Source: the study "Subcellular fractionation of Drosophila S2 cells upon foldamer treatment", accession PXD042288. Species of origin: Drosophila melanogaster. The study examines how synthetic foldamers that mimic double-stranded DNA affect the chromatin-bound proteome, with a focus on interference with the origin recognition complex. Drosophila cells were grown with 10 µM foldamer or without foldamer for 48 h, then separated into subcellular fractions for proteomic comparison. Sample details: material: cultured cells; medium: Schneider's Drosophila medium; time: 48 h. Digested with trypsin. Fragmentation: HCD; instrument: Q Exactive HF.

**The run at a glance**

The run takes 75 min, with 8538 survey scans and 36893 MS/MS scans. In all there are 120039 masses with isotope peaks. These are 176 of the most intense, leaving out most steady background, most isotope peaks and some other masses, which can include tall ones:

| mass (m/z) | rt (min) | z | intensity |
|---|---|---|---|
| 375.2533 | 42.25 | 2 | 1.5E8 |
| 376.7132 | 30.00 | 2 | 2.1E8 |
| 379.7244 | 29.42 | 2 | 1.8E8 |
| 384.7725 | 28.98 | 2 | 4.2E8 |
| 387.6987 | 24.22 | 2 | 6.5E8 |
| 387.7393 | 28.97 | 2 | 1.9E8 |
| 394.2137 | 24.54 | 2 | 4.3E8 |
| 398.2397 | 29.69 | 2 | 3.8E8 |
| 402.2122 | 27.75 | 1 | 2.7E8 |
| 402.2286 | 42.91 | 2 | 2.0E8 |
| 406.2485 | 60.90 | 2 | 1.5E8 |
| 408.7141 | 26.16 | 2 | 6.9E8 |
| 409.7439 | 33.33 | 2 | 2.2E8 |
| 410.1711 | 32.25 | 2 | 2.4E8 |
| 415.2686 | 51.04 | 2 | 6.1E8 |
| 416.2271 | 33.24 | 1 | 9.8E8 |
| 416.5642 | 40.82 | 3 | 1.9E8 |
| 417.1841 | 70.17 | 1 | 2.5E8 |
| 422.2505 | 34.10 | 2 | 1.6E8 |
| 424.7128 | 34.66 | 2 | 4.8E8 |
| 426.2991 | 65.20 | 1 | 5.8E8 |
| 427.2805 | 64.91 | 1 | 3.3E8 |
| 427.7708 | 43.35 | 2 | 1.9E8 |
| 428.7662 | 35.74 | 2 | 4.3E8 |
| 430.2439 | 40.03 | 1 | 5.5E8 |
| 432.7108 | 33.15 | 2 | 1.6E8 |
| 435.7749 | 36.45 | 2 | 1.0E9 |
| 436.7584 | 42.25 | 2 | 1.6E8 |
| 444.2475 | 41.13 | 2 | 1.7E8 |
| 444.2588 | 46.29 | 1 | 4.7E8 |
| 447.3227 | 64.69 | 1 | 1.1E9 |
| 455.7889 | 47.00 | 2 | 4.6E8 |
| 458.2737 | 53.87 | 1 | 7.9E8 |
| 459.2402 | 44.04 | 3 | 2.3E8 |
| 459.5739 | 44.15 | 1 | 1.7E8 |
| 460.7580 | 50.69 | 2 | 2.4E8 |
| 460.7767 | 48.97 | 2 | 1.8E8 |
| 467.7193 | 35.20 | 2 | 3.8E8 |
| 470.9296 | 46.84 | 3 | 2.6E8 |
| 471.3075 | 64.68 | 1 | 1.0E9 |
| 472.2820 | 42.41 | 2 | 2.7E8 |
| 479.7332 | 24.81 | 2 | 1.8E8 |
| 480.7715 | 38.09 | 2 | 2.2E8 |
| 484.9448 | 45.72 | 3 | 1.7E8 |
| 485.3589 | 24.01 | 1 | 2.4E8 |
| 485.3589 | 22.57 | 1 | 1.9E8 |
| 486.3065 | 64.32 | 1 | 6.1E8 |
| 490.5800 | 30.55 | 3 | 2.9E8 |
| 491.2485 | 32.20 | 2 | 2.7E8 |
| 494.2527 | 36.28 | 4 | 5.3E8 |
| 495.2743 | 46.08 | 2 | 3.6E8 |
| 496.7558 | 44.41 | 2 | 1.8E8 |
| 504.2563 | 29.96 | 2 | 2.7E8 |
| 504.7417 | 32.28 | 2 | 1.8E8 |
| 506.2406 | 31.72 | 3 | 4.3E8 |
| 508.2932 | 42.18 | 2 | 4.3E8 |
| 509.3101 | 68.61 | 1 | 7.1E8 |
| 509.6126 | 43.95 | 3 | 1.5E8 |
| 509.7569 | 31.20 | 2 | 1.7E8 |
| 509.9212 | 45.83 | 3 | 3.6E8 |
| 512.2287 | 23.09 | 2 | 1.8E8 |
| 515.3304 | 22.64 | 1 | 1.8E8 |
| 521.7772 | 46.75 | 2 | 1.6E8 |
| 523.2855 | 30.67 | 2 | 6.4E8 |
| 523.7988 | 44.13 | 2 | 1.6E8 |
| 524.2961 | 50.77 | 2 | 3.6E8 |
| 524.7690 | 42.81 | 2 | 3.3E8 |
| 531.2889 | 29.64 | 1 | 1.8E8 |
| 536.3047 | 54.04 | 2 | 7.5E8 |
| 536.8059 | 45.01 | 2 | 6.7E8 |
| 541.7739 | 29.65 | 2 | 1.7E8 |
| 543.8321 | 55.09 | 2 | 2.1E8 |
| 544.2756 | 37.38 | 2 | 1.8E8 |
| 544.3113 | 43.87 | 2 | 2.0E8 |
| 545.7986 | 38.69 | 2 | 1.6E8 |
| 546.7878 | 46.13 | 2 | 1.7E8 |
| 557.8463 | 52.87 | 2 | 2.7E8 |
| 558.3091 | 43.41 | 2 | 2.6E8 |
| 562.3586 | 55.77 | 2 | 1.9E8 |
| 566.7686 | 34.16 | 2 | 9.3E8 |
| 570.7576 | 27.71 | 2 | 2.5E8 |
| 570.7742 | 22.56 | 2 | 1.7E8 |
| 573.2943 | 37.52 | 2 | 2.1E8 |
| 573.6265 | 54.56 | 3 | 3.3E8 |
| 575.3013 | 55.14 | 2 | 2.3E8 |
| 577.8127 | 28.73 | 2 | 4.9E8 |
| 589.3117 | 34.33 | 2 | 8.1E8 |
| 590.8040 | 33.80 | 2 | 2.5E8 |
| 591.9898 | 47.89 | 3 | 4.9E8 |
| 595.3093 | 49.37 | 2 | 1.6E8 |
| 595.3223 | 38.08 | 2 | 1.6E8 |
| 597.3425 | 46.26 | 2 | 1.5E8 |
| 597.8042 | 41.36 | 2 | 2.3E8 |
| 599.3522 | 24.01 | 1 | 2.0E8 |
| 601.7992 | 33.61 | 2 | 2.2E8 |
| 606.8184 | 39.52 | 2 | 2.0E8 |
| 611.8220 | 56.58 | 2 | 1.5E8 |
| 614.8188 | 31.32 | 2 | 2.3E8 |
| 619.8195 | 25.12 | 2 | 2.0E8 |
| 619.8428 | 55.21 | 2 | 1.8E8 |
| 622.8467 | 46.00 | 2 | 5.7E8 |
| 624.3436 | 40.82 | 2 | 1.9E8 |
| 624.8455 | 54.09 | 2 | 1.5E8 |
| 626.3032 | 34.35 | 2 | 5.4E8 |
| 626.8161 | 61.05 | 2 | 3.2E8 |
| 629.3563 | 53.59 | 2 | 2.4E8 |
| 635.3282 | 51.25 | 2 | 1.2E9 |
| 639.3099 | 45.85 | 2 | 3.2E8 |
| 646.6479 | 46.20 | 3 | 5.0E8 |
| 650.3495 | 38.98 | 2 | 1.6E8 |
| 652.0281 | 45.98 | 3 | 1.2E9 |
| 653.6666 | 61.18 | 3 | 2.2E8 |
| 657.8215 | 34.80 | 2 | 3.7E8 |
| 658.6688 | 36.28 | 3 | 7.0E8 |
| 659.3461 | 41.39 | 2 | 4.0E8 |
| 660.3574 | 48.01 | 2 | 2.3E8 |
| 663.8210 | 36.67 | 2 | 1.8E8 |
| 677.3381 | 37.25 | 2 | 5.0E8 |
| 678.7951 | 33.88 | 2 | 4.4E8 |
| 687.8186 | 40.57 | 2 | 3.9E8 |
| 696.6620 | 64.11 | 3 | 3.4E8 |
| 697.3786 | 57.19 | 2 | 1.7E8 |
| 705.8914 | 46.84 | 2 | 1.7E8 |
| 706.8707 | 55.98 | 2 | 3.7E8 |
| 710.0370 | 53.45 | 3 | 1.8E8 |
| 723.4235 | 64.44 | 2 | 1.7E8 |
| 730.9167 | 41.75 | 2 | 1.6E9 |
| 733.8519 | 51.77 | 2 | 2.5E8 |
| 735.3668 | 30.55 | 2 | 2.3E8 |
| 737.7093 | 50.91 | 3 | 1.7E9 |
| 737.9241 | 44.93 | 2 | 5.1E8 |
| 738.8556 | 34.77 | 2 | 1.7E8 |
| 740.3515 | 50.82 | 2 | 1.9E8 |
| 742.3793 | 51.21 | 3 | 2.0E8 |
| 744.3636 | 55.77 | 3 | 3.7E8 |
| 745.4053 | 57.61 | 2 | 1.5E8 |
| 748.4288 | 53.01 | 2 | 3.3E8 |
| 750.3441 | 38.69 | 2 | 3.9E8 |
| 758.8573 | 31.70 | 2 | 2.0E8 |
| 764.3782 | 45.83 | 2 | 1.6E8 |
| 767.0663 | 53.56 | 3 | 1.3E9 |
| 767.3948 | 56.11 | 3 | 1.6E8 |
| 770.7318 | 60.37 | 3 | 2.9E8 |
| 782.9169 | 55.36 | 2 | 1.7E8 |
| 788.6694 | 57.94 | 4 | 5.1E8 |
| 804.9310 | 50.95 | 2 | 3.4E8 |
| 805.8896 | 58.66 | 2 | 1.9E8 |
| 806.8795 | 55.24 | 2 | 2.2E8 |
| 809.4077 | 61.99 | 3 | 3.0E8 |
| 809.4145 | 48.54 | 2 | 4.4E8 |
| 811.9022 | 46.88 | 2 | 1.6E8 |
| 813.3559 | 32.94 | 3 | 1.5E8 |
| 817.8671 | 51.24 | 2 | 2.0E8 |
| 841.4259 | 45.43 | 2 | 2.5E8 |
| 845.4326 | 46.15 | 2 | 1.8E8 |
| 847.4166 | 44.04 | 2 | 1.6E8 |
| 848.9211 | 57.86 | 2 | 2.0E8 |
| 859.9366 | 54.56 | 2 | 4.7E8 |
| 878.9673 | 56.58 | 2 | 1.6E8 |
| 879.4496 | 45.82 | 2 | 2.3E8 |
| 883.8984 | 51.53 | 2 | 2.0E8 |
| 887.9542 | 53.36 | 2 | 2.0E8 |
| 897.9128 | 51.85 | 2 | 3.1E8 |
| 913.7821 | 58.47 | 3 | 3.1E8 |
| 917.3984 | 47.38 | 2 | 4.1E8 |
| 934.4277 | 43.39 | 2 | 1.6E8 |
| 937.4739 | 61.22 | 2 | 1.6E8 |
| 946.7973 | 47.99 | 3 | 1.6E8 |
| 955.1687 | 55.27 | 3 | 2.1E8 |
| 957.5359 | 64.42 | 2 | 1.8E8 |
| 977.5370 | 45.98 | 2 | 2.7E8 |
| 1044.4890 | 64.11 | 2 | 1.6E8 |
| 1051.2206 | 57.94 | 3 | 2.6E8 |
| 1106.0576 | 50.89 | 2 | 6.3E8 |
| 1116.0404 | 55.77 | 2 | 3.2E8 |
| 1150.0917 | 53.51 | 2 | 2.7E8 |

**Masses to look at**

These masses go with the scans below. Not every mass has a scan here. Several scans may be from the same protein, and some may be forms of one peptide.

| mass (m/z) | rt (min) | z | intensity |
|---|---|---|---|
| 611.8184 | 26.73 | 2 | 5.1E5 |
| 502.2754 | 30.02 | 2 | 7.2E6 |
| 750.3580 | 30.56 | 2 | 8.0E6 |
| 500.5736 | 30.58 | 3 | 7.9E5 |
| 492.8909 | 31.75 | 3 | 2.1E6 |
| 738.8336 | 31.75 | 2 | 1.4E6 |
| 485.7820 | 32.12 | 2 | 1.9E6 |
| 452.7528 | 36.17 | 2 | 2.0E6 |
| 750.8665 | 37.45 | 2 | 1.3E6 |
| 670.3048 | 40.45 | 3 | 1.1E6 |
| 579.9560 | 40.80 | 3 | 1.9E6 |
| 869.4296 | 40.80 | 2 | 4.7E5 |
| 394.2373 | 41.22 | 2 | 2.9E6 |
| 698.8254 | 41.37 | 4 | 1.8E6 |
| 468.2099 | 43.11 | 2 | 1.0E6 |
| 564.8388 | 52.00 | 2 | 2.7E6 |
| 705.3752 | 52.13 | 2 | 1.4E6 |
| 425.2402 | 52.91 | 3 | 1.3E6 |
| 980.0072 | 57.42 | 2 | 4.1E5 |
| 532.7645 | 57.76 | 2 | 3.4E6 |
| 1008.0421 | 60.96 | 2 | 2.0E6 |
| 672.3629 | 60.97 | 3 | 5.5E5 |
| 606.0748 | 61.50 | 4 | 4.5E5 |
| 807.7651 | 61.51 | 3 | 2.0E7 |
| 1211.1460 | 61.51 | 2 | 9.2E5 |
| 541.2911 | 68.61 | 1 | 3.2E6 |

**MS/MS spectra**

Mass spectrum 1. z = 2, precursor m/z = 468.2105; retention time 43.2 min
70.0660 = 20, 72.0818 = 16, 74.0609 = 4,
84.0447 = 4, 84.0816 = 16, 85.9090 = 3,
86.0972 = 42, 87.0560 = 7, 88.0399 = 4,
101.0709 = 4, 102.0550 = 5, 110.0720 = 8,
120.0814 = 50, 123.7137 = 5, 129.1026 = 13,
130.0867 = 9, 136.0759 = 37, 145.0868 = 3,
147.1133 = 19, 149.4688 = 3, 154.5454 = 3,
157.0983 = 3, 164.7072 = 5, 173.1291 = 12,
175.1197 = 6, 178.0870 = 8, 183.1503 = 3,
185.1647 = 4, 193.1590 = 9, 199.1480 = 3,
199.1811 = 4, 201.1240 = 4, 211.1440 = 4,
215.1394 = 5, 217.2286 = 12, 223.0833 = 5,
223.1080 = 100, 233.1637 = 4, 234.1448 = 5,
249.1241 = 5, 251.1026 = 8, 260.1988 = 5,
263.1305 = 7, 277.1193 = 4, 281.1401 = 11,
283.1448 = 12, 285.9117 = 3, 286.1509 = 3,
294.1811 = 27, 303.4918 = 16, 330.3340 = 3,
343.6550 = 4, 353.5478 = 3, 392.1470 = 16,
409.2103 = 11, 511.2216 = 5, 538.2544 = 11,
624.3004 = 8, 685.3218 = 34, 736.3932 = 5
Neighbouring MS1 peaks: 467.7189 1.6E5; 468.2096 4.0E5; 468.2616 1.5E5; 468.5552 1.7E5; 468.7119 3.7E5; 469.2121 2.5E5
Assignments:
ion	m/z
immonium E-18	84.0447
immonium K-17	84.0816
immonium D	88.0399
immonium E	102.0550
immonium F	120.0814
y(1)-18	129.1026
y(1)-17	130.0867
immonium Y	136.0759
y(1)	147.1133
a(2)	223.1080
int. FE-28	249.1241
b(2)	251.1026
int. FE	277.1193
y(2)	294.1811
int. FED	392.1470
y(3)	409.2103
y(4)	538.2544
y(5)	685.3218
Ranking:
1) SYFEDFK	0.99

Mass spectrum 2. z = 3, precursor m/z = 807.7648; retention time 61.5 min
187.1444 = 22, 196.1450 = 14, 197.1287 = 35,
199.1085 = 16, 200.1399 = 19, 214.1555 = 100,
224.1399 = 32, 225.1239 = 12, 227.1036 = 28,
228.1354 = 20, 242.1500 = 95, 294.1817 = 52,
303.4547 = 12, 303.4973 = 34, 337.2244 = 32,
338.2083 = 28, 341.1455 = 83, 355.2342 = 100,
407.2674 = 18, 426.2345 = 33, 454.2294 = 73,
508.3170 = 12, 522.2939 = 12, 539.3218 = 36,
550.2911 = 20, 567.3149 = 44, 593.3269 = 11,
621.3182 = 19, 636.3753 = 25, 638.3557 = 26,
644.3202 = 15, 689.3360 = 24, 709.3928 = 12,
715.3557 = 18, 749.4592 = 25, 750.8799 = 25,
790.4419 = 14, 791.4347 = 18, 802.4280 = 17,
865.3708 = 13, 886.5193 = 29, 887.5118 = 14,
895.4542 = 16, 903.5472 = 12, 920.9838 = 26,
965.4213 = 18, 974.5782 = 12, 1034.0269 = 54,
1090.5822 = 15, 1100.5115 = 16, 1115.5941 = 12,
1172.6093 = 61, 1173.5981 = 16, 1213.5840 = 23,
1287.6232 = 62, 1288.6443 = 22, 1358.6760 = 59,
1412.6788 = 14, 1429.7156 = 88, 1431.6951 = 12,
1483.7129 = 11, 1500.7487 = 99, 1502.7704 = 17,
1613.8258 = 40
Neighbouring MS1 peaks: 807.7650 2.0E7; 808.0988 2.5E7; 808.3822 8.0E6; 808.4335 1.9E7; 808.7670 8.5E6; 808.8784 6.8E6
Assignments:
ion	m/z
int. PE-28	199.1085
int. NL-28	200.1399
a(2)	214.1555
b(2)-18	224.1399
b(2)-17	225.1239
int. PE	227.1036
int. NL	228.1354
b(2)	242.1500
y(2)	294.1817
b(3)-18	337.2244
b(3)-17	338.2083
int. PEN	341.1455
b(3)	355.2342
y(3)	407.2674
int. LPEN	454.2294
y(4)	508.3170
int. PENLL	567.3149
y(5)	636.3753
int. PENLLA	638.3557
y(11)^2	644.3202
y(13)^2	715.3557
y(6)	749.4592
y(14)^2	750.8799
b(7)-18	790.4419
b(7)-17	791.4347
y(7)	886.5193
b(8)-18	903.5472
y(17)^2	920.9838
b(9)-18	974.5782
y(19)^2	1034.0269
y(20)^2	1090.5822
y(9)	1115.5941
y(10)	1172.6093
y(11)	1287.6232
y(12)	1358.6760
y(13)-17	1412.6788
y(13)	1429.7156
y(14)-17	1483.7129
y(14)	1500.7487
y(15)	1613.8258
Ranking:
1) QLLPENLLAAADGNDHIQTIFK	0.99

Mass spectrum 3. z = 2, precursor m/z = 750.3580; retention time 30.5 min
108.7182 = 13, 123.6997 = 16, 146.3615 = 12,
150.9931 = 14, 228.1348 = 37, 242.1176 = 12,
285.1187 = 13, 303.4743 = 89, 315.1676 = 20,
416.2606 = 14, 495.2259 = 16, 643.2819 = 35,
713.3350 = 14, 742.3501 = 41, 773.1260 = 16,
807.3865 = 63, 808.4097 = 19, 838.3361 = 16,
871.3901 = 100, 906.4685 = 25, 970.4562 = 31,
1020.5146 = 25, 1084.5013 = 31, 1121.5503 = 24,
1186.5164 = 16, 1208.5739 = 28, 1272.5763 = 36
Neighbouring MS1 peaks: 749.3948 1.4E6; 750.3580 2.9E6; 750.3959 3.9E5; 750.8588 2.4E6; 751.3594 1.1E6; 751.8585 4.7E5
Assignments:
ion	m/z
b(2)	228.1348
b(3)	315.1676
y(5)	643.2819
y(6)	742.3501
y(7)	871.3901
y(8)	970.4562
y(9)	1084.5013
y(10)-64	1121.5503
y(11)	1272.5763
Ranking:
1) LNSTNVEVM(+15.99)TM(+15.99)TK	0.99

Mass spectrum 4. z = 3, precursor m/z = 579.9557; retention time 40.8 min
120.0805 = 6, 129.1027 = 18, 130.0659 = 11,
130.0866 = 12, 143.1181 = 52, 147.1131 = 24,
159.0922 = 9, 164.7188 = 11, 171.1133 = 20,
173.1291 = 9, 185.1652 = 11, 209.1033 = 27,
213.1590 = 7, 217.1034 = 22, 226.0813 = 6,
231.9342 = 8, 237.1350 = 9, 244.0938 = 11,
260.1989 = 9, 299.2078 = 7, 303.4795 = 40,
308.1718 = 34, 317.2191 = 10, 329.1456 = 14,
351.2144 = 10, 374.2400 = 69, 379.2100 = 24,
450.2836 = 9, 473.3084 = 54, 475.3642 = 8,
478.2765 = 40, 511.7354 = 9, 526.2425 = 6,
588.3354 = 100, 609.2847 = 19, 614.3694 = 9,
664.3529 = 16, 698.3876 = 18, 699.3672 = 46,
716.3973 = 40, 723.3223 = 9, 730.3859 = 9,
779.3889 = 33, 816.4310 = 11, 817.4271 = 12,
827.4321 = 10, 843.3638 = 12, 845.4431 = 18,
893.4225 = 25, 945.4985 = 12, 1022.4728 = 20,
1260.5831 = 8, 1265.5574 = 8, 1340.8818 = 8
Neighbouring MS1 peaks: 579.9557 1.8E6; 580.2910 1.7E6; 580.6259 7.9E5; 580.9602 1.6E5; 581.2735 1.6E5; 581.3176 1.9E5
Assignments:
ion	m/z
y(1)-18	129.1027
y(1)-17	130.0866
a(2)	143.1181
y(1)	147.1131
immonium W	159.0922
b(2)	171.1133
int. AH	209.1033
int. NE-18	226.0813
int. HV	237.1350
int. NE	244.0938
y(2)	260.1989
y(3)-18	299.2078
int. VAH	308.1718
y(3)	317.2191
int. DVGG	329.1456
a(4)	351.2144
y(4)	374.2400
b(4)	379.2100
a(5)	450.2836
y(5)	473.3084
b(5)	478.2765
b(9)^2	511.7354
y(6)	588.3354
b(6)	664.3529
y(7)-18	698.3876
y(7)-17	699.3672
y(7)	716.3973
b(7)	779.3889
y(8)-18	827.4321
y(8)	845.4431
b(8)	893.4225
b(9)	1022.4728
y(11)	1260.5831
b(11)	1265.5574
Ranking:
1) AVAHVWDNEQDVGGLK	0.99

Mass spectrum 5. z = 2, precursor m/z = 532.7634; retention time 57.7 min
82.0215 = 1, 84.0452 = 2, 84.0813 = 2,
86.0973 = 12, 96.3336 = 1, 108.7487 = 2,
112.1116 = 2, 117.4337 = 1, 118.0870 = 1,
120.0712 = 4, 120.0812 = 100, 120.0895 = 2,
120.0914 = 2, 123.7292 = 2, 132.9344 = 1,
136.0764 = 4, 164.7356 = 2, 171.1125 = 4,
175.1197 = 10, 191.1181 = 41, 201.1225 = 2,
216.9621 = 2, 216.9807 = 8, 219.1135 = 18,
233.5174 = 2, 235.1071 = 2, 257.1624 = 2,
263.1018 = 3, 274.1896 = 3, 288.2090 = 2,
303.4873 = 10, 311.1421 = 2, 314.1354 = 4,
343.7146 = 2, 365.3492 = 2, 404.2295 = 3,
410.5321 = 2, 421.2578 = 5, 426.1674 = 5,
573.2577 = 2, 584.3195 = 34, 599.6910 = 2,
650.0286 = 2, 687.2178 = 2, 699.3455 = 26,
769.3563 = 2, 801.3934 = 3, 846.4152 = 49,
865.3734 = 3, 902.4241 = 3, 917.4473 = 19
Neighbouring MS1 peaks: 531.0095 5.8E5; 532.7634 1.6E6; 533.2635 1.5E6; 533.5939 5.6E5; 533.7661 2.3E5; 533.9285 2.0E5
Assignments:
ion	m/z
immonium F	120.0812
immonium Y	136.0764
y(1)	175.1197
a(2)	191.1181
b(2)	219.1135
int. FD-28	235.1071
y(2)-17	257.1624
int. FD	263.1018
y(2)	274.1896
int. YF	311.1421
y(3)-17	404.2295
y(3)	421.2578
int. FDY	426.1674
y(4)	584.3195
y(5)	699.3455
y(6)	846.4152
y(7)	917.4473
Ranking:
1) FAFDYFVR	0.99

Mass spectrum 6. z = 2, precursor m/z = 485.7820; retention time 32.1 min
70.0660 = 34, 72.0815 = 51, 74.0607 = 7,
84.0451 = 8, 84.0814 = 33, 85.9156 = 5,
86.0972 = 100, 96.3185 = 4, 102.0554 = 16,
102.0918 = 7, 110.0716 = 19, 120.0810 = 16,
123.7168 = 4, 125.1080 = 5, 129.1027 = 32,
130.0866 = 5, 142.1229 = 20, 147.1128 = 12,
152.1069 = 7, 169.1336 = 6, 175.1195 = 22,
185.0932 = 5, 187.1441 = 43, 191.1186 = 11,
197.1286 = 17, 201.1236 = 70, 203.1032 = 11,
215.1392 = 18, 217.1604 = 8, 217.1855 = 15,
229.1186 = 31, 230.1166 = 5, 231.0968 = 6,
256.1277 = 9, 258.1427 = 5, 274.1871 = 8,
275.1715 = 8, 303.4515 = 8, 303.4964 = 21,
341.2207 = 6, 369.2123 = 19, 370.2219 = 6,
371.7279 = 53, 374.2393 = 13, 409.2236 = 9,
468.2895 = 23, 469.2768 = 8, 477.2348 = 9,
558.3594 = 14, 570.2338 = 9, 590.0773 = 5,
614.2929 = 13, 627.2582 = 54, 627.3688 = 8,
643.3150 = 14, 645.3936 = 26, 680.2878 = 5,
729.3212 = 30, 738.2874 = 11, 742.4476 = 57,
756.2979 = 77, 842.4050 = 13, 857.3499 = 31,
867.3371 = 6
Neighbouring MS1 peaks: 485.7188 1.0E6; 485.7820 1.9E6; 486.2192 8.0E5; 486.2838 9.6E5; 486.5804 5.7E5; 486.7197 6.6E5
Assignments:
ion	m/z
immonium P	70.0660
immonium V	72.0815
immonium E-18	84.0451
immonium K-17	84.0814
immonium L/I	86.0972
immonium E	102.0554
y(1)-18	129.1027
y(1)-17	130.0866
y(1)	147.1128
a(2)	201.1236
b(2)	229.1186
int. PSA	256.1277
y(2)-17	258.1427
y(2)	275.1715
int. LVQ	341.2207
int. PSAL	369.2123
y(7)^2	371.7279
y(3)	374.2393
y(5)	558.3594
y(6)	645.3936
y(7)	742.4476
Ranking:
1) VEPSALVQK	0.99

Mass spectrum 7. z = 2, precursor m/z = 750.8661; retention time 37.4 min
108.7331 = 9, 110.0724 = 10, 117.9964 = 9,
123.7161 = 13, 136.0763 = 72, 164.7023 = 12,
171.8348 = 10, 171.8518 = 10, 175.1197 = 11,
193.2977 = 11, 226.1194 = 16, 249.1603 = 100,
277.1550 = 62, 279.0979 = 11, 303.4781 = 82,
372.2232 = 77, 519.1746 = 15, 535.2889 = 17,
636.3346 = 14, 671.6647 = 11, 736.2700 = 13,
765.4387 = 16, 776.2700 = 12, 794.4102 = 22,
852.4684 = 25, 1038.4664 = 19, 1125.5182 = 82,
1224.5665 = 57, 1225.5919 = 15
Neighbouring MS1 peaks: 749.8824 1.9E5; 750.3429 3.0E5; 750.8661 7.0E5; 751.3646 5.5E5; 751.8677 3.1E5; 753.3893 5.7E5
Assignments:
ion	m/z
immonium Y	136.0763
int. PQ	226.1194
a(2)	249.1603
b(2)	277.1550
y(3)	372.2232
y(4)	535.2889
y(5)	636.3346
y(7)	794.4102
y(9)	1038.4664
y(10)	1125.5182
y(11)	1224.5665
Ranking:
1) YLVSDESATYPQK	0.99

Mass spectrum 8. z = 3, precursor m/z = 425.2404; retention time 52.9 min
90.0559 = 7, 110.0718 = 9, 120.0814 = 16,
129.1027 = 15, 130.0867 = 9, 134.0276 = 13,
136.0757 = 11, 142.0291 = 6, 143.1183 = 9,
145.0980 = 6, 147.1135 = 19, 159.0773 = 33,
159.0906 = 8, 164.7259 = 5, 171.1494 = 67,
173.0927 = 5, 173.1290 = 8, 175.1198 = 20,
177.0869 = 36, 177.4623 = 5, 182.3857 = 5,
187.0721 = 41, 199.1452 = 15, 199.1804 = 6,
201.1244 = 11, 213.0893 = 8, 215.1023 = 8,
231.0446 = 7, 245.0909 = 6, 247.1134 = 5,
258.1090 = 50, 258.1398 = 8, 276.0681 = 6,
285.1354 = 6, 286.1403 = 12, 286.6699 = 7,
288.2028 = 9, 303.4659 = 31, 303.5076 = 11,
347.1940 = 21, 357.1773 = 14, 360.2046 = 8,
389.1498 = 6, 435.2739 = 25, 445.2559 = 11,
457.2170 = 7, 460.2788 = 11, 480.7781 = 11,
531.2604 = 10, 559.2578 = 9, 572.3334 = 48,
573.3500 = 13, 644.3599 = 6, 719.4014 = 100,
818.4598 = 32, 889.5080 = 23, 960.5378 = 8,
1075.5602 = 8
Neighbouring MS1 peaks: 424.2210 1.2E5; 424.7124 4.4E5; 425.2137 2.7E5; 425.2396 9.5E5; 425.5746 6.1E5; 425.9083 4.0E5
Assignments:
ion	m/z
immonium H	110.0718
immonium F	120.0814
int. DA-28	159.0773
a(2)	171.1494
y(1)	175.1198
int. DA	187.0721
b(2)	199.1452
int. VD	215.1023
int. DAA	258.1090
int. FH	285.1354
int. VDA	286.1403
y(4)^2	286.6699
y(2)	288.2028
int. VDAA	357.1773
y(5)^2	360.2046
y(3)	435.2739
y(7)^2	445.2559
y(8)^2	480.7781
y(4)	572.3334
y(5)	719.4014
y(7)	889.5080
y(8)	960.5378
Ranking:
1) VVDAAVFHFLR	0.99

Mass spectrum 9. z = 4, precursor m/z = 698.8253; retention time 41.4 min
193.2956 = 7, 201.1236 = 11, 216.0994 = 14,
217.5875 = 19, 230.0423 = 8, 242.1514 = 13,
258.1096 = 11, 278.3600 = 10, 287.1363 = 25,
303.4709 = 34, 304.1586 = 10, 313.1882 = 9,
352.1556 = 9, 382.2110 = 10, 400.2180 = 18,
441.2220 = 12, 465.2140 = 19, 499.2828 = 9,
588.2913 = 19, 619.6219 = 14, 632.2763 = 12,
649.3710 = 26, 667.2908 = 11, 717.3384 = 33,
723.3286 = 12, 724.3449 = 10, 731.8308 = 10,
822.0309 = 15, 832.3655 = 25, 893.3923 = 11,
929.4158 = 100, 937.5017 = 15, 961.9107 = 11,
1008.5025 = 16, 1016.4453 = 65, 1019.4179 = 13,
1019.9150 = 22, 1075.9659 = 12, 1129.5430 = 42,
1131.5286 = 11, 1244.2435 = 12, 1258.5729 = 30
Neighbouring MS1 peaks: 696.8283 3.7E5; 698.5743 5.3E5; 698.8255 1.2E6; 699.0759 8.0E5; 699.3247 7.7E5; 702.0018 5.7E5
Assignments:
ion	m/z
b(2)	201.1236
int. SQ	216.0994
int. QE	258.1096
y(2)-17	287.1363
y(2)	304.1586
int. QAL	313.1882
b(4)-18	382.2110
b(4)	400.2180
y(3)	441.2220
y(7)^2	465.2140
y(4)	588.2913
y(5)	717.3384
y(6)	832.3655
y(7)	929.4158
y(8)	1016.4453
y(9)	1129.5430
y(10)	1258.5729
Ranking:
1) LSQALQ(+0.98)LEHDMHQELSPDEFHER at M+2	0.45
2) LSQALQLEHDMHQ(+0.98)ELSPDEFHER at M+2	0.30
3) LSQALQLEHDMHQELSPDEFHER at M+3	0.15

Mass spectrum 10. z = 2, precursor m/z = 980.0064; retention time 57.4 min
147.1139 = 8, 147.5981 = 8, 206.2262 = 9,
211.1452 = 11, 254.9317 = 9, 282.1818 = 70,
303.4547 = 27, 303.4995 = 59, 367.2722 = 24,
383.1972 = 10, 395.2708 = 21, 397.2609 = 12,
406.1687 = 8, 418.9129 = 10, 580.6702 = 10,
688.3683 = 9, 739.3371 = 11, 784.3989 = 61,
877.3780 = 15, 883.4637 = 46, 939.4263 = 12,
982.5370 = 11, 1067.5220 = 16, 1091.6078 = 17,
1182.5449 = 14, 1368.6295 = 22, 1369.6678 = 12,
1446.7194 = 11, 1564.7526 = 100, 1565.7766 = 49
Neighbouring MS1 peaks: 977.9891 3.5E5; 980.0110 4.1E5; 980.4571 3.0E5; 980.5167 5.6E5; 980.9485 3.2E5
Assignments:
ion	m/z
y(1)	147.1139
b(2)	211.1452
b(3)	282.1818
a(4)	367.2722
b(4)	395.2708
y(11)	1067.5220
y(12)	1182.5449
y(14)	1368.6295
y(16)	1564.7526
Ranking:
1) LPALPVDADTGAGESLTGFK	0.90

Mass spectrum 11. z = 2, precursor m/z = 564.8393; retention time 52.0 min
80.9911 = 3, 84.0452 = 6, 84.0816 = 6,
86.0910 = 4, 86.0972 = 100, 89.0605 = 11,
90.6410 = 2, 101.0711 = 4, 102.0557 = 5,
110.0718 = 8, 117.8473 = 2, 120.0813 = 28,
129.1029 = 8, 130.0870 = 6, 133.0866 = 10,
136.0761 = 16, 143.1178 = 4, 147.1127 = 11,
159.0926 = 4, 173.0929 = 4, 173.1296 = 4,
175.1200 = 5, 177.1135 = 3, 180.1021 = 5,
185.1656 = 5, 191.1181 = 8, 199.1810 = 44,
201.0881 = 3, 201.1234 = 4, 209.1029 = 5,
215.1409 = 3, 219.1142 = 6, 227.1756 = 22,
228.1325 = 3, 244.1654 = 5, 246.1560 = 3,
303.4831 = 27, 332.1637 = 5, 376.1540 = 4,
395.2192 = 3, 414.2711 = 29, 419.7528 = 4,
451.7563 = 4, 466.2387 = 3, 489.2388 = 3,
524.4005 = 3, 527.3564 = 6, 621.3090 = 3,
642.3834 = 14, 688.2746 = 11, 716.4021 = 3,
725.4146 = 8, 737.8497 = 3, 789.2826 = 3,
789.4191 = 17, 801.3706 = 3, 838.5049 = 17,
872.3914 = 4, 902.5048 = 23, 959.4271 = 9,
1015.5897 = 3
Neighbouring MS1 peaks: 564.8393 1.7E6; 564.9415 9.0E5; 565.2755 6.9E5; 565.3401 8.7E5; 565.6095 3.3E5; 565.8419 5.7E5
Assignments:
ion	m/z
immonium K-17	84.0816
immonium L/I	86.0972
y(1)-18	129.1029
y(1)-17	130.0870
y(1)	147.1127
a(2)	199.1810
b(2)	227.1756
int. IM(+15.99)D	376.1540
y(4)	414.2711
y(8)-64^2	419.7528
y(8)^2	451.7563
int. IIM(+15.99)D	489.2388
y(5)	527.3564
y(6)	642.3834
y(7)	789.4191
y(8)-64	838.5049
y(8)	902.5048
y(9)	1015.5897
Ranking:
1) IIIM(+15.99)DLPGIK	0.99

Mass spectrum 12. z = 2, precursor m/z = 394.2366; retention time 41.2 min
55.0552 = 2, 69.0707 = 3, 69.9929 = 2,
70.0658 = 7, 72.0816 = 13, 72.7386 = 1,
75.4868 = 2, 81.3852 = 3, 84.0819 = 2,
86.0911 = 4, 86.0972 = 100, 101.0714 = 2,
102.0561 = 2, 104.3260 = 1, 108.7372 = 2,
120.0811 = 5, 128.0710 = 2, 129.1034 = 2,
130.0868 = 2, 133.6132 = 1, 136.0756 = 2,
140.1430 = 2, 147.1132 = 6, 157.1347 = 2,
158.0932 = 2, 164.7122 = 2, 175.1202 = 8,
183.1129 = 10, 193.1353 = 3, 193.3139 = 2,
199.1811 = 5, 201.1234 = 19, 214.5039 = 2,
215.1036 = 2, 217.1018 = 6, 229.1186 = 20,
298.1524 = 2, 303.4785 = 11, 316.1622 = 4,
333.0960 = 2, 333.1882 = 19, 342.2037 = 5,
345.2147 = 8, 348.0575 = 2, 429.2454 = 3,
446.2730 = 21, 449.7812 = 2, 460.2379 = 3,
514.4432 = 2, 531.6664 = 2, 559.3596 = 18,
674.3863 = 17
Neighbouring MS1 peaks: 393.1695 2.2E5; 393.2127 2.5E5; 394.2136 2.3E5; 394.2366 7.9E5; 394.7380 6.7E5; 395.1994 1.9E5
Assignments:
ion	m/z
immonium L/I	86.0972
y(1)-17	158.0932
y(1)	175.1202
a(2)	201.1234
b(2)	229.1186
y(3)-17	316.1622
y(3)	333.1882
b(3)	342.2037
y(4)-17	429.2454
y(4)	446.2730
y(5)	559.3596
y(6)	674.3863
Ranking:
1) IDLLGTR	0.95

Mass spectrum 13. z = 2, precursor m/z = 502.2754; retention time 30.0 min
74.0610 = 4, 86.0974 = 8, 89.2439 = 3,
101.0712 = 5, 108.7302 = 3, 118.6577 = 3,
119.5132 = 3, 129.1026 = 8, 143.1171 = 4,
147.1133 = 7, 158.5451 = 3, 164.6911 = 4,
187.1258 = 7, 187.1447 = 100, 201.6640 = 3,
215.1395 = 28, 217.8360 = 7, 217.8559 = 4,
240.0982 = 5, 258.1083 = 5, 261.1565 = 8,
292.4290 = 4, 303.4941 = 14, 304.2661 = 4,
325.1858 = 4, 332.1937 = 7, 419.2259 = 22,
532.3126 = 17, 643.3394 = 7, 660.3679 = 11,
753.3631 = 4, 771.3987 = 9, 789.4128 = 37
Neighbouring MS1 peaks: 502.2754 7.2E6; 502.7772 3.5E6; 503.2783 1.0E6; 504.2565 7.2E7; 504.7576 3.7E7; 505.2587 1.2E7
Assignments:
ion	m/z
a(1)	74.0610
immonium L/I	86.0974
immonium Q	101.0712
y(1)-18	129.1026
y(1)	147.1133
a(2)	187.1447
b(2)	215.1395
int. EQ-18	240.0982
int. EQ	258.1083
y(2)	261.1565
y(3)	332.1937
y(4)	419.2259
y(5)	532.3126
y(6)-17	643.3394
y(6)	660.3679
y(7)-18	771.3987
y(7)	789.4128
Ranking:
1) TLEQLSANK	0.99

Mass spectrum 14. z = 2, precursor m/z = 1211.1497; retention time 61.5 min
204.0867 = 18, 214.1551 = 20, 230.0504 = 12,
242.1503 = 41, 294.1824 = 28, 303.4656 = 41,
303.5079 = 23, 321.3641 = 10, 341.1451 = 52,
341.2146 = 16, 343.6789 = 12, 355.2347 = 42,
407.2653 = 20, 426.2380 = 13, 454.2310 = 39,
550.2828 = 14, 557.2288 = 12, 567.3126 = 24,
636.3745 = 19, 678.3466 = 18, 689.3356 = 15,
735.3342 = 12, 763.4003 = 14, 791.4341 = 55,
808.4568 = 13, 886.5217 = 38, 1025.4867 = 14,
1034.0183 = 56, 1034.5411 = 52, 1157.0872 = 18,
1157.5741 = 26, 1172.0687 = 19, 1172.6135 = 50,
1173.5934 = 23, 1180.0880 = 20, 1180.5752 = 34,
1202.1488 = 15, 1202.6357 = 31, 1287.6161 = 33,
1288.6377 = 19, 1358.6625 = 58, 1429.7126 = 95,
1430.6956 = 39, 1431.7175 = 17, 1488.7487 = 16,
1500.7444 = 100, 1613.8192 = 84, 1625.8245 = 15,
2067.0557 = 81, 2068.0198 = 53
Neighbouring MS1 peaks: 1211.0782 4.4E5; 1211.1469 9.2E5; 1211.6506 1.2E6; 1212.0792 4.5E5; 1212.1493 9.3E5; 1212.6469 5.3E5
The same neutral mass as scan 2, in a different charge state and at about the same time. Shared peaks include that scan's y(7), y(10), y(11), y(12), y(13), y(14), y(15) and y(19)^2.
Assignments:
ion	m/z
a(2)	214.1551
b(2)	242.1503
y(2)	294.1824
int. PEN	341.1451
b(3)	355.2347
y(3)	407.2653
int. LPEN	454.2310
int. PENLL	567.3126
y(5)	636.3745
b(6)-17	678.3466
b(7)-17	791.4341
b(7)	808.4568
y(7)	886.5217
y(19)^2	1034.0183
y(10)	1172.6135
precursor-18^2	1202.1488
precursor-17^2	1202.6357
y(11)	1287.6161
y(12)	1358.6625
y(13)	1429.7126
y(14)	1500.7444
y(15)	1613.8192
y(19)	2067.0557
Ranking:
1) QLLPENLLAAADGNDHIQTIFK	0.90

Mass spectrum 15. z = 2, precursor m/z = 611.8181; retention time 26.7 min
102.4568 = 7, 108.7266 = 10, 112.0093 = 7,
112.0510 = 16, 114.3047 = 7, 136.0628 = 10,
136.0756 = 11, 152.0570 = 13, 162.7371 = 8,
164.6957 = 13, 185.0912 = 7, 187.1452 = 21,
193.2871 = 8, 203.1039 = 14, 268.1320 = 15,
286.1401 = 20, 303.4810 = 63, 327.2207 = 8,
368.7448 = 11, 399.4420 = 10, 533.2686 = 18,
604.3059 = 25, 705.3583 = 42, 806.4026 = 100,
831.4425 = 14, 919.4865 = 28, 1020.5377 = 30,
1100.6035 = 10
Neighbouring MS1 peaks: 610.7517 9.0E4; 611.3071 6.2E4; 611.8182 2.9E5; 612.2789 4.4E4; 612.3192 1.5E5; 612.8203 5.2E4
Assignments:
ion	m/z
b(2)-18	185.0912
b(2)	203.1039
b(3)-18	286.1401
y(5)	533.2686
y(6)	604.3059
y(7)	705.3583
y(8)	806.4026
y(9)	919.4865
y(10)	1020.5377
Ranking:
1) TTTITTASSSPR	0.99

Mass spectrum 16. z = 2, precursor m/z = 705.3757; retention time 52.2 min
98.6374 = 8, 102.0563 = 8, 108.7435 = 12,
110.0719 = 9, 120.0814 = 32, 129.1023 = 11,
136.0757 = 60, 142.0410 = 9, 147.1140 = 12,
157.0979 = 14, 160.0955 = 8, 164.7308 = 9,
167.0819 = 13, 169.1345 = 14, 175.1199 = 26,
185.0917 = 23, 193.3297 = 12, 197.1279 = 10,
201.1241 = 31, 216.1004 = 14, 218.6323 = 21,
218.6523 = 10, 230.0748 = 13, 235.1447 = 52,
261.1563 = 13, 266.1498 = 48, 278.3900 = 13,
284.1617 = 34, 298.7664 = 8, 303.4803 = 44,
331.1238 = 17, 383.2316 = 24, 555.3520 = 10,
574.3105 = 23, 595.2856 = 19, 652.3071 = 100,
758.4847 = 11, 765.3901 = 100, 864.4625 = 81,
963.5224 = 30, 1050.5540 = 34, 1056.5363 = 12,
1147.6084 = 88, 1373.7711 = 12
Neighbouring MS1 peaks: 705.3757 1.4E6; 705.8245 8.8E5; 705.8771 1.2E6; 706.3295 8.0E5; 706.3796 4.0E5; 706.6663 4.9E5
Assignments:
ion	m/z
immonium F	120.0814
immonium Y	136.0757
int. PS-28	157.0979
int. PS-18	167.0819
y(1)	175.1199
int. PS	185.0917
int. GGT	216.1004
a(2)	235.1447
int. PSV-18	266.1498
int. PSV	284.1617
int. PSVV	383.2316
y(11)^2	574.3105
y(5)	595.2856
y(6)	652.3071
y(7)	765.3901
y(8)	864.4625
y(9)	963.5224
y(10)	1050.5540
y(11)	1147.6084
Ranking:
1) VYPSVVLGGTFDR	0.99

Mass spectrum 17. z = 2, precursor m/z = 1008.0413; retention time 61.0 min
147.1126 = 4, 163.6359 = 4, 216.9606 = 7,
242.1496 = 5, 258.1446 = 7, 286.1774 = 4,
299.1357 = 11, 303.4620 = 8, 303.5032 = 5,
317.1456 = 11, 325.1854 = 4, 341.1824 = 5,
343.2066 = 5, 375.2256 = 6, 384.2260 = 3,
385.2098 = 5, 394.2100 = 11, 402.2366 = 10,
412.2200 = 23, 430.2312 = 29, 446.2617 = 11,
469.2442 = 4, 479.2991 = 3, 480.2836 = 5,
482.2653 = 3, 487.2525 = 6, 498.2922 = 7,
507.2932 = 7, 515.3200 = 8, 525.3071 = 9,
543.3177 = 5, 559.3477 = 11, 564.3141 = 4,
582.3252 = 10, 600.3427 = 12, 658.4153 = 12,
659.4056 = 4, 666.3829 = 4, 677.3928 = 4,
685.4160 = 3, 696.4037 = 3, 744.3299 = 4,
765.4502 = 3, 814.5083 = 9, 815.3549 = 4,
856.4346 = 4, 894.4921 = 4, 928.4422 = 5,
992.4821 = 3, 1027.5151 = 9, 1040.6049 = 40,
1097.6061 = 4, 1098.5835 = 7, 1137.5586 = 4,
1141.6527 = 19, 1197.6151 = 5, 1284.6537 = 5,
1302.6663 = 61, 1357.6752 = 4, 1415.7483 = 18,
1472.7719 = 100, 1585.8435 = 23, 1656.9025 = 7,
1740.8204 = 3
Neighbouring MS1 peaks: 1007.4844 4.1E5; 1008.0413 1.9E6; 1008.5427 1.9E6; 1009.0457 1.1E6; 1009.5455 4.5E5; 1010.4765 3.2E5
Assignments:
ion	m/z
y(1)	147.1126
int. AIG	242.1496
b(3)	258.1446
int. TAI	286.1774
int. GSTA	317.1456
b(4)-18	341.1824
y(3)	375.2256
int. EGVV	385.2098
a(5)	402.2366
b(5)-18	412.2200
b(5)	430.2312
y(4)	446.2617
int. PEGVV	482.2653
a(6)	515.3200
b(6)-18	525.3071
b(6)	543.3177
y(5)	559.3477
b(7)-18	582.3252
b(7)	600.3427
y(6)	658.4153
y(8)	814.5083
b(9)-18	856.4346
y(10)	1040.6049
y(11)	1141.6527
y(12)-18	1284.6537
y(12)	1302.6663
b(14)	1357.6752
y(13)	1415.7483
y(14)	1472.7719
y(15)	1585.8435
y(16)	1656.9025
Ranking:
1) LGSTAIGIC[+58.0055]TPEGVVLAVEK	0.90

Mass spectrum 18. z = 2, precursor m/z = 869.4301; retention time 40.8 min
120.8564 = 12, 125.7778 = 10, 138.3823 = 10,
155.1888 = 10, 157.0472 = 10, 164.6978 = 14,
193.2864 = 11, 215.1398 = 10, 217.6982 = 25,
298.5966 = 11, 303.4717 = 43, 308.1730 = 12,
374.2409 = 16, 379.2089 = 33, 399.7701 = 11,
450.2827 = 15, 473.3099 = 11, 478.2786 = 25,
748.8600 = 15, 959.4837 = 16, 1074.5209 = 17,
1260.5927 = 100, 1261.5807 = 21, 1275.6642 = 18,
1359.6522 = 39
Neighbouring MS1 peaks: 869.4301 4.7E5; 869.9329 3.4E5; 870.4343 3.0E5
The same neutral mass as scan 4, in a different charge state and at about the same time. Shared peaks include that scan's b(4), b(5), y(4), y(5) and y(11).
Assignments:
ion	m/z
int. VAH	308.1730
y(4)	374.2409
b(4)	379.2089
a(5)	450.2827
y(5)	473.3099
b(5)	478.2786
y(13)^2	748.8600
y(9)	959.4837
y(10)	1074.5209
y(11)	1260.5927
y(12)	1359.6522
Ranking:
1) AVAHVWDNEQDVGGLK	0.90

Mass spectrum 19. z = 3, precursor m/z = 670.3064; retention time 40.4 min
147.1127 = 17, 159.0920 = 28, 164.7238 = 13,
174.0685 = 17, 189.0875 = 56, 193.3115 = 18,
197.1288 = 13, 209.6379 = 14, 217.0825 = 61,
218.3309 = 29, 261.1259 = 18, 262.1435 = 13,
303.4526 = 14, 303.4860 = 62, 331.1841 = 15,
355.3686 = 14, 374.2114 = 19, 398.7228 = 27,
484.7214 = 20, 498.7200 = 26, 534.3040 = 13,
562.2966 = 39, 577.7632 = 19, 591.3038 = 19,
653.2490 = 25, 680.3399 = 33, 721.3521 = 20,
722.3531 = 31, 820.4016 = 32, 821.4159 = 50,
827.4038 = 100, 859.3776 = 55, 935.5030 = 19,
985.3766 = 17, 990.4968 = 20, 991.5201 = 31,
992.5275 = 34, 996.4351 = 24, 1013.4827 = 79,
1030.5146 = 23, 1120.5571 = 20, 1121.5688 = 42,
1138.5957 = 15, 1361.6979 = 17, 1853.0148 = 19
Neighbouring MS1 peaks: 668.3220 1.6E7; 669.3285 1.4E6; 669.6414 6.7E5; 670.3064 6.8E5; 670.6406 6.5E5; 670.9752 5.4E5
Assignments:
ion	m/z
immonium W	159.0920
b(8)^2	498.7200
y(5)	680.3399
y(6)	827.4038
b(7)	859.3776
b(8)	996.4351
y(7)	1013.4827
Ranking:
1) ARVEC[+58.0055]QNHWFVYNER	0.75
2) none of these	0.25

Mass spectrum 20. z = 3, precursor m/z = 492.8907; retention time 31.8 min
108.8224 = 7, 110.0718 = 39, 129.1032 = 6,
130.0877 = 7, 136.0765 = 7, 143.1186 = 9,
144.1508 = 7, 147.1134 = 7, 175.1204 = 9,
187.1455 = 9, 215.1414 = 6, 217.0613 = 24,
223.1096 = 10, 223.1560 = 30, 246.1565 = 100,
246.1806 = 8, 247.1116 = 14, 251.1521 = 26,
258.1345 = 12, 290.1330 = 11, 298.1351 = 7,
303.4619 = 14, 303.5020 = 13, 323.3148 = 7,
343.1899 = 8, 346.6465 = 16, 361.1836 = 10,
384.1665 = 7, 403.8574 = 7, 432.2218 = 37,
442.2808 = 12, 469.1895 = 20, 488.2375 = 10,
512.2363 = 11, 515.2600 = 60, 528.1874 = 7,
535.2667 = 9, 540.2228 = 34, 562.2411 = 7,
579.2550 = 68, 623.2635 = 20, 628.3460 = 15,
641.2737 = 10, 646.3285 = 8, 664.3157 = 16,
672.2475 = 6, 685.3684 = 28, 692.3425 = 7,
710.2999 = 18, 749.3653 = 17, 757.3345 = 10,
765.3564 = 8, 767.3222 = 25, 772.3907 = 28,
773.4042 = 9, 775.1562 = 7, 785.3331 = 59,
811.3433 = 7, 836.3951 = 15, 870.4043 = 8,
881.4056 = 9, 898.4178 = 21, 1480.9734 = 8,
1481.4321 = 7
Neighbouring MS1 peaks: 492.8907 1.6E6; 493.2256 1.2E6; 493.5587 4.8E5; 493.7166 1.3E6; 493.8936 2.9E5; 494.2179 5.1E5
Assignments:
ion	m/z
immonium H	110.0718
y(1)	175.1204
a(2)	223.1560
y(2)	246.1565
b(2)	251.1521
y(5)-64^2	258.1345
y(5)^2	290.1330
y(3)	361.1836
b(8)-18^2	384.1665
y(4)	432.2218
b(4)	469.1895
y(5)-64	515.2600
b(5)	540.2228
y(5)	579.2550
b(6)-18	623.2635
y(6)-64	628.3460
b(6)	641.2737
y(7)-64	685.3684
y(6)	692.3425
b(7)-18	710.2999
y(7)	749.3653
a(8)	757.3345
b(8)-18	767.3222
b(8)	785.3331
y(8)	836.3951
b(9)	898.4178
Ranking:
1) HIGC[+58.0055]ATSGLM[+15.9949]ADAR	0.90

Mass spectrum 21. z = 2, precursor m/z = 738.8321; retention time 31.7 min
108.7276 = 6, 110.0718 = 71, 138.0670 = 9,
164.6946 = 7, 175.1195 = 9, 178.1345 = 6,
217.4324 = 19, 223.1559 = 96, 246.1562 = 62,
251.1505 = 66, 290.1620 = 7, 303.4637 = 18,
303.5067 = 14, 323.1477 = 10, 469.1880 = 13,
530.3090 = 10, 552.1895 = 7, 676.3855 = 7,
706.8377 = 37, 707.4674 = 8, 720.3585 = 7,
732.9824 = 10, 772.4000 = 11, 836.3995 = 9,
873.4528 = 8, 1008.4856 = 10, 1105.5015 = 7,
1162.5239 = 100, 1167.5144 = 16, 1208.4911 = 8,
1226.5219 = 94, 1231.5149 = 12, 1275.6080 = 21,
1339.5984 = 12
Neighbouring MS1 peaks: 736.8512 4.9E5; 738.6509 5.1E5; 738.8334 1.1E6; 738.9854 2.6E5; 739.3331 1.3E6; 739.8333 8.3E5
The same neutral mass as scan 20, in a different charge state and at about the same time. The peaks in common include scan 20's b(2), b(4), y(1), y(2) and y(8).
Assignments:
ion	m/z
immonium H	110.0718
y(1)	175.1195
a(2)	223.1559
y(2)	246.1562
b(2)	251.1505
b(3)-18	290.1620
b(4)	469.1880
precursor-64^2	706.8377
y(8)-64	772.4000
y(8)	836.3995
y(10)	1008.4856
y(11)-64	1105.5015
y(12)-64	1162.5239
b(12)-64	1167.5144
y(12)-18	1208.4911
y(12)	1226.5219
b(12)	1231.5149
y(13)-64	1275.6080
y(13)	1339.5984
Ranking:
1) HIGC[+58.0055]ATSGLM[+15.9949]ADAR	0.90

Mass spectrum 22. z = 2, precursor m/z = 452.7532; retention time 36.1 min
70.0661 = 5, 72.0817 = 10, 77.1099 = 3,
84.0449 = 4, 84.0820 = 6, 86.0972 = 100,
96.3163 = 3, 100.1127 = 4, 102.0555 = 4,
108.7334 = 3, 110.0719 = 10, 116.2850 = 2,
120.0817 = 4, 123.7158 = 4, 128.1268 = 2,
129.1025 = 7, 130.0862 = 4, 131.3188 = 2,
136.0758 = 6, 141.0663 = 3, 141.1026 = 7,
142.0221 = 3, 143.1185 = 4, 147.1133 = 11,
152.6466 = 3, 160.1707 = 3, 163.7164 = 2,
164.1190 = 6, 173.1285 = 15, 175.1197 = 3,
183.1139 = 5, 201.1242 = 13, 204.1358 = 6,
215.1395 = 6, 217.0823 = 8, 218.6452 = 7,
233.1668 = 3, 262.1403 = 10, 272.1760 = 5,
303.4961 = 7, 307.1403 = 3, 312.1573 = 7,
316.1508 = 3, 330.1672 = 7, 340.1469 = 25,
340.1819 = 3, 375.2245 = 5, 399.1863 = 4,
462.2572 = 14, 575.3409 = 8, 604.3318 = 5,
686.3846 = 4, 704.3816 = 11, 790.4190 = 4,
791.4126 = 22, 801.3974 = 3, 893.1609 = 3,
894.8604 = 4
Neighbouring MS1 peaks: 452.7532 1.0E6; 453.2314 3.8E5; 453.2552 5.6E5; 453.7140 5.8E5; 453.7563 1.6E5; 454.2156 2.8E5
Assignments:
ion	m/z
immonium E-18	84.0449
immonium K-17	84.0820
immonium L/I	86.0972
immonium E	102.0555
y(1)-18	129.1025
y(1)-17	130.0862
y(1)	147.1133
a(2)	173.1285
b(2)-18	183.1139
b(2)	201.1242
int. SE	217.0823
y(2)	262.1403
b(3)-18	312.1573
int. SLD	316.1508
b(3)	330.1672
y(3)	375.2245
y(4)	462.2572
y(5)	575.3409
y(6)	704.3816
y(7)	791.4126
Ranking:
1) LSEISLDK	0.99

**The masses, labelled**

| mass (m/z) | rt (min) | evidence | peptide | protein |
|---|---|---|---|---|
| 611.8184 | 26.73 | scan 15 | TTTITTASSSPR | mindy3 |
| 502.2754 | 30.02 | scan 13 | TLEQLSANK | S-formylglutathione hydrolase (C6SUZ3) |
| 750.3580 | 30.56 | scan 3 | LNSTNVEVM(+15.99)TM(+15.99)TK | Prosalpha5 |
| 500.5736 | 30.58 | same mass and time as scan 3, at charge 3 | LNSTNVEVM(+15.99)TM(+15.99)TK | Prosalpha5 |
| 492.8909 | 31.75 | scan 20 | HIGC[+58.0055]ATSGLM[+15.9949]ADAR | Prosalpha5 |
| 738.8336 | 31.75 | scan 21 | HIGC[+58.0055]ATSGLM[+15.9949]ADAR | Prosalpha5 |
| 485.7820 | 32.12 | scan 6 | VEPSALVQK | mindy3 |
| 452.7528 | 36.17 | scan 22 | LSEISLDK | mindy3 |
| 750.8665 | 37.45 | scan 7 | YLVSDESATYPQK | Bdbt |
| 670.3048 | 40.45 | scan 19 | ARVEC[+58.0055]QNHWFVYNER (uncertain) | Prosalpha5, if the peptide is right |
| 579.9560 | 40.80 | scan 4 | AVAHVWDNEQDVGGLK | mindy3 |
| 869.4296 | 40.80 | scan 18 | AVAHVWDNEQDVGGLK | mindy3 |
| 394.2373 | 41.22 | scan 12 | IDLLGTR | Bifunctional coenzyme A synthase (Q29QT3) (or a close relative) |
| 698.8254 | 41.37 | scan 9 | LSQALQ(+0.98)LEHDMHQELSPDEFHER at M+2 (uncertain) | mindy3 |
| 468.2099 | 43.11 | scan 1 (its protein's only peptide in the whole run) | SYFEDFK | Ent2 (rests on one peptide) |
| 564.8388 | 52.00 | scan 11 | IIIM(+15.99)DLPGIK | mindy3 |
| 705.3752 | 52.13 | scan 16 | VYPSVVLGGTFDR | Bifunctional coenzyme A synthase (Q29QT3) |
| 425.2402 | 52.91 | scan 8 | VVDAAVFHFLR | bys |
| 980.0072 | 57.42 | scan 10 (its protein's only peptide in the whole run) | LPALPVDADTGAGESLTGFK | Tdp1 (rests on one peptide) |
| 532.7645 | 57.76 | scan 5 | FAFDYFVR | Bdbt |
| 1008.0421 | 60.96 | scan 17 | LGSTAIGIC[+58.0055]TPEGVVLAVEK | Prosalpha5 |
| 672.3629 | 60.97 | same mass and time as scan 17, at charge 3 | LGSTAIGIC[+58.0055]TPEGVVLAVEK | Prosalpha5 |
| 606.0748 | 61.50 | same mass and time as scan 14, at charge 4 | QLLPENLLAAADGNDHIQTIFK | S-formylglutathione hydrolase (C6SUZ3) |
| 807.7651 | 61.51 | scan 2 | QLLPENLLAAADGNDHIQTIFK | S-formylglutathione hydrolase (C6SUZ3) |
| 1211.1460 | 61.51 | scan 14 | QLLPENLLAAADGNDHIQTIFK | S-formylglutathione hydrolase (C6SUZ3) |
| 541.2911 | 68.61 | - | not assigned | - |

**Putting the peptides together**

- Scans 2, 13 and 14: 2 peptides of S-formylglutathione hydrolase (CG4390-RB, C6SUZ3). These scans cover residues 64-72 and 296-317 of its 348 residues.
- Scans 3, 17, 20 and 21: 3 peptides of Proteasome subunit alpha type-5 (Prosalpha5, Q95083). These scans cover residues 33-52, 73-86 and 212-224 of its 244 residues. Scan 19 may belong here too.
- Scans 4, 6, 9, 11, 15, 18 and 22: 6 peptides of Ubiquitin carboxyl-terminal hydrolase MINDY-3 homolog (mindy3, Q9VWN5). These scans cover residues 47-58, 126-134, 152-169, 246-268 and 345-360 of its 560 residues.
- Scans 5 and 7: 2 peptides of Protein Bride of doubletime (Bdbt, Q9VDE4). These scans cover residues 55-67 and 152-159 of its 286 residues.
- Scans 12 and 16: 2 peptides of Bifunctional coenzyme A synthase (Q29QT3). These scans cover residues 154-166 and 302-308 of its 529 residues. 1 of the peptides could also come from a close relative.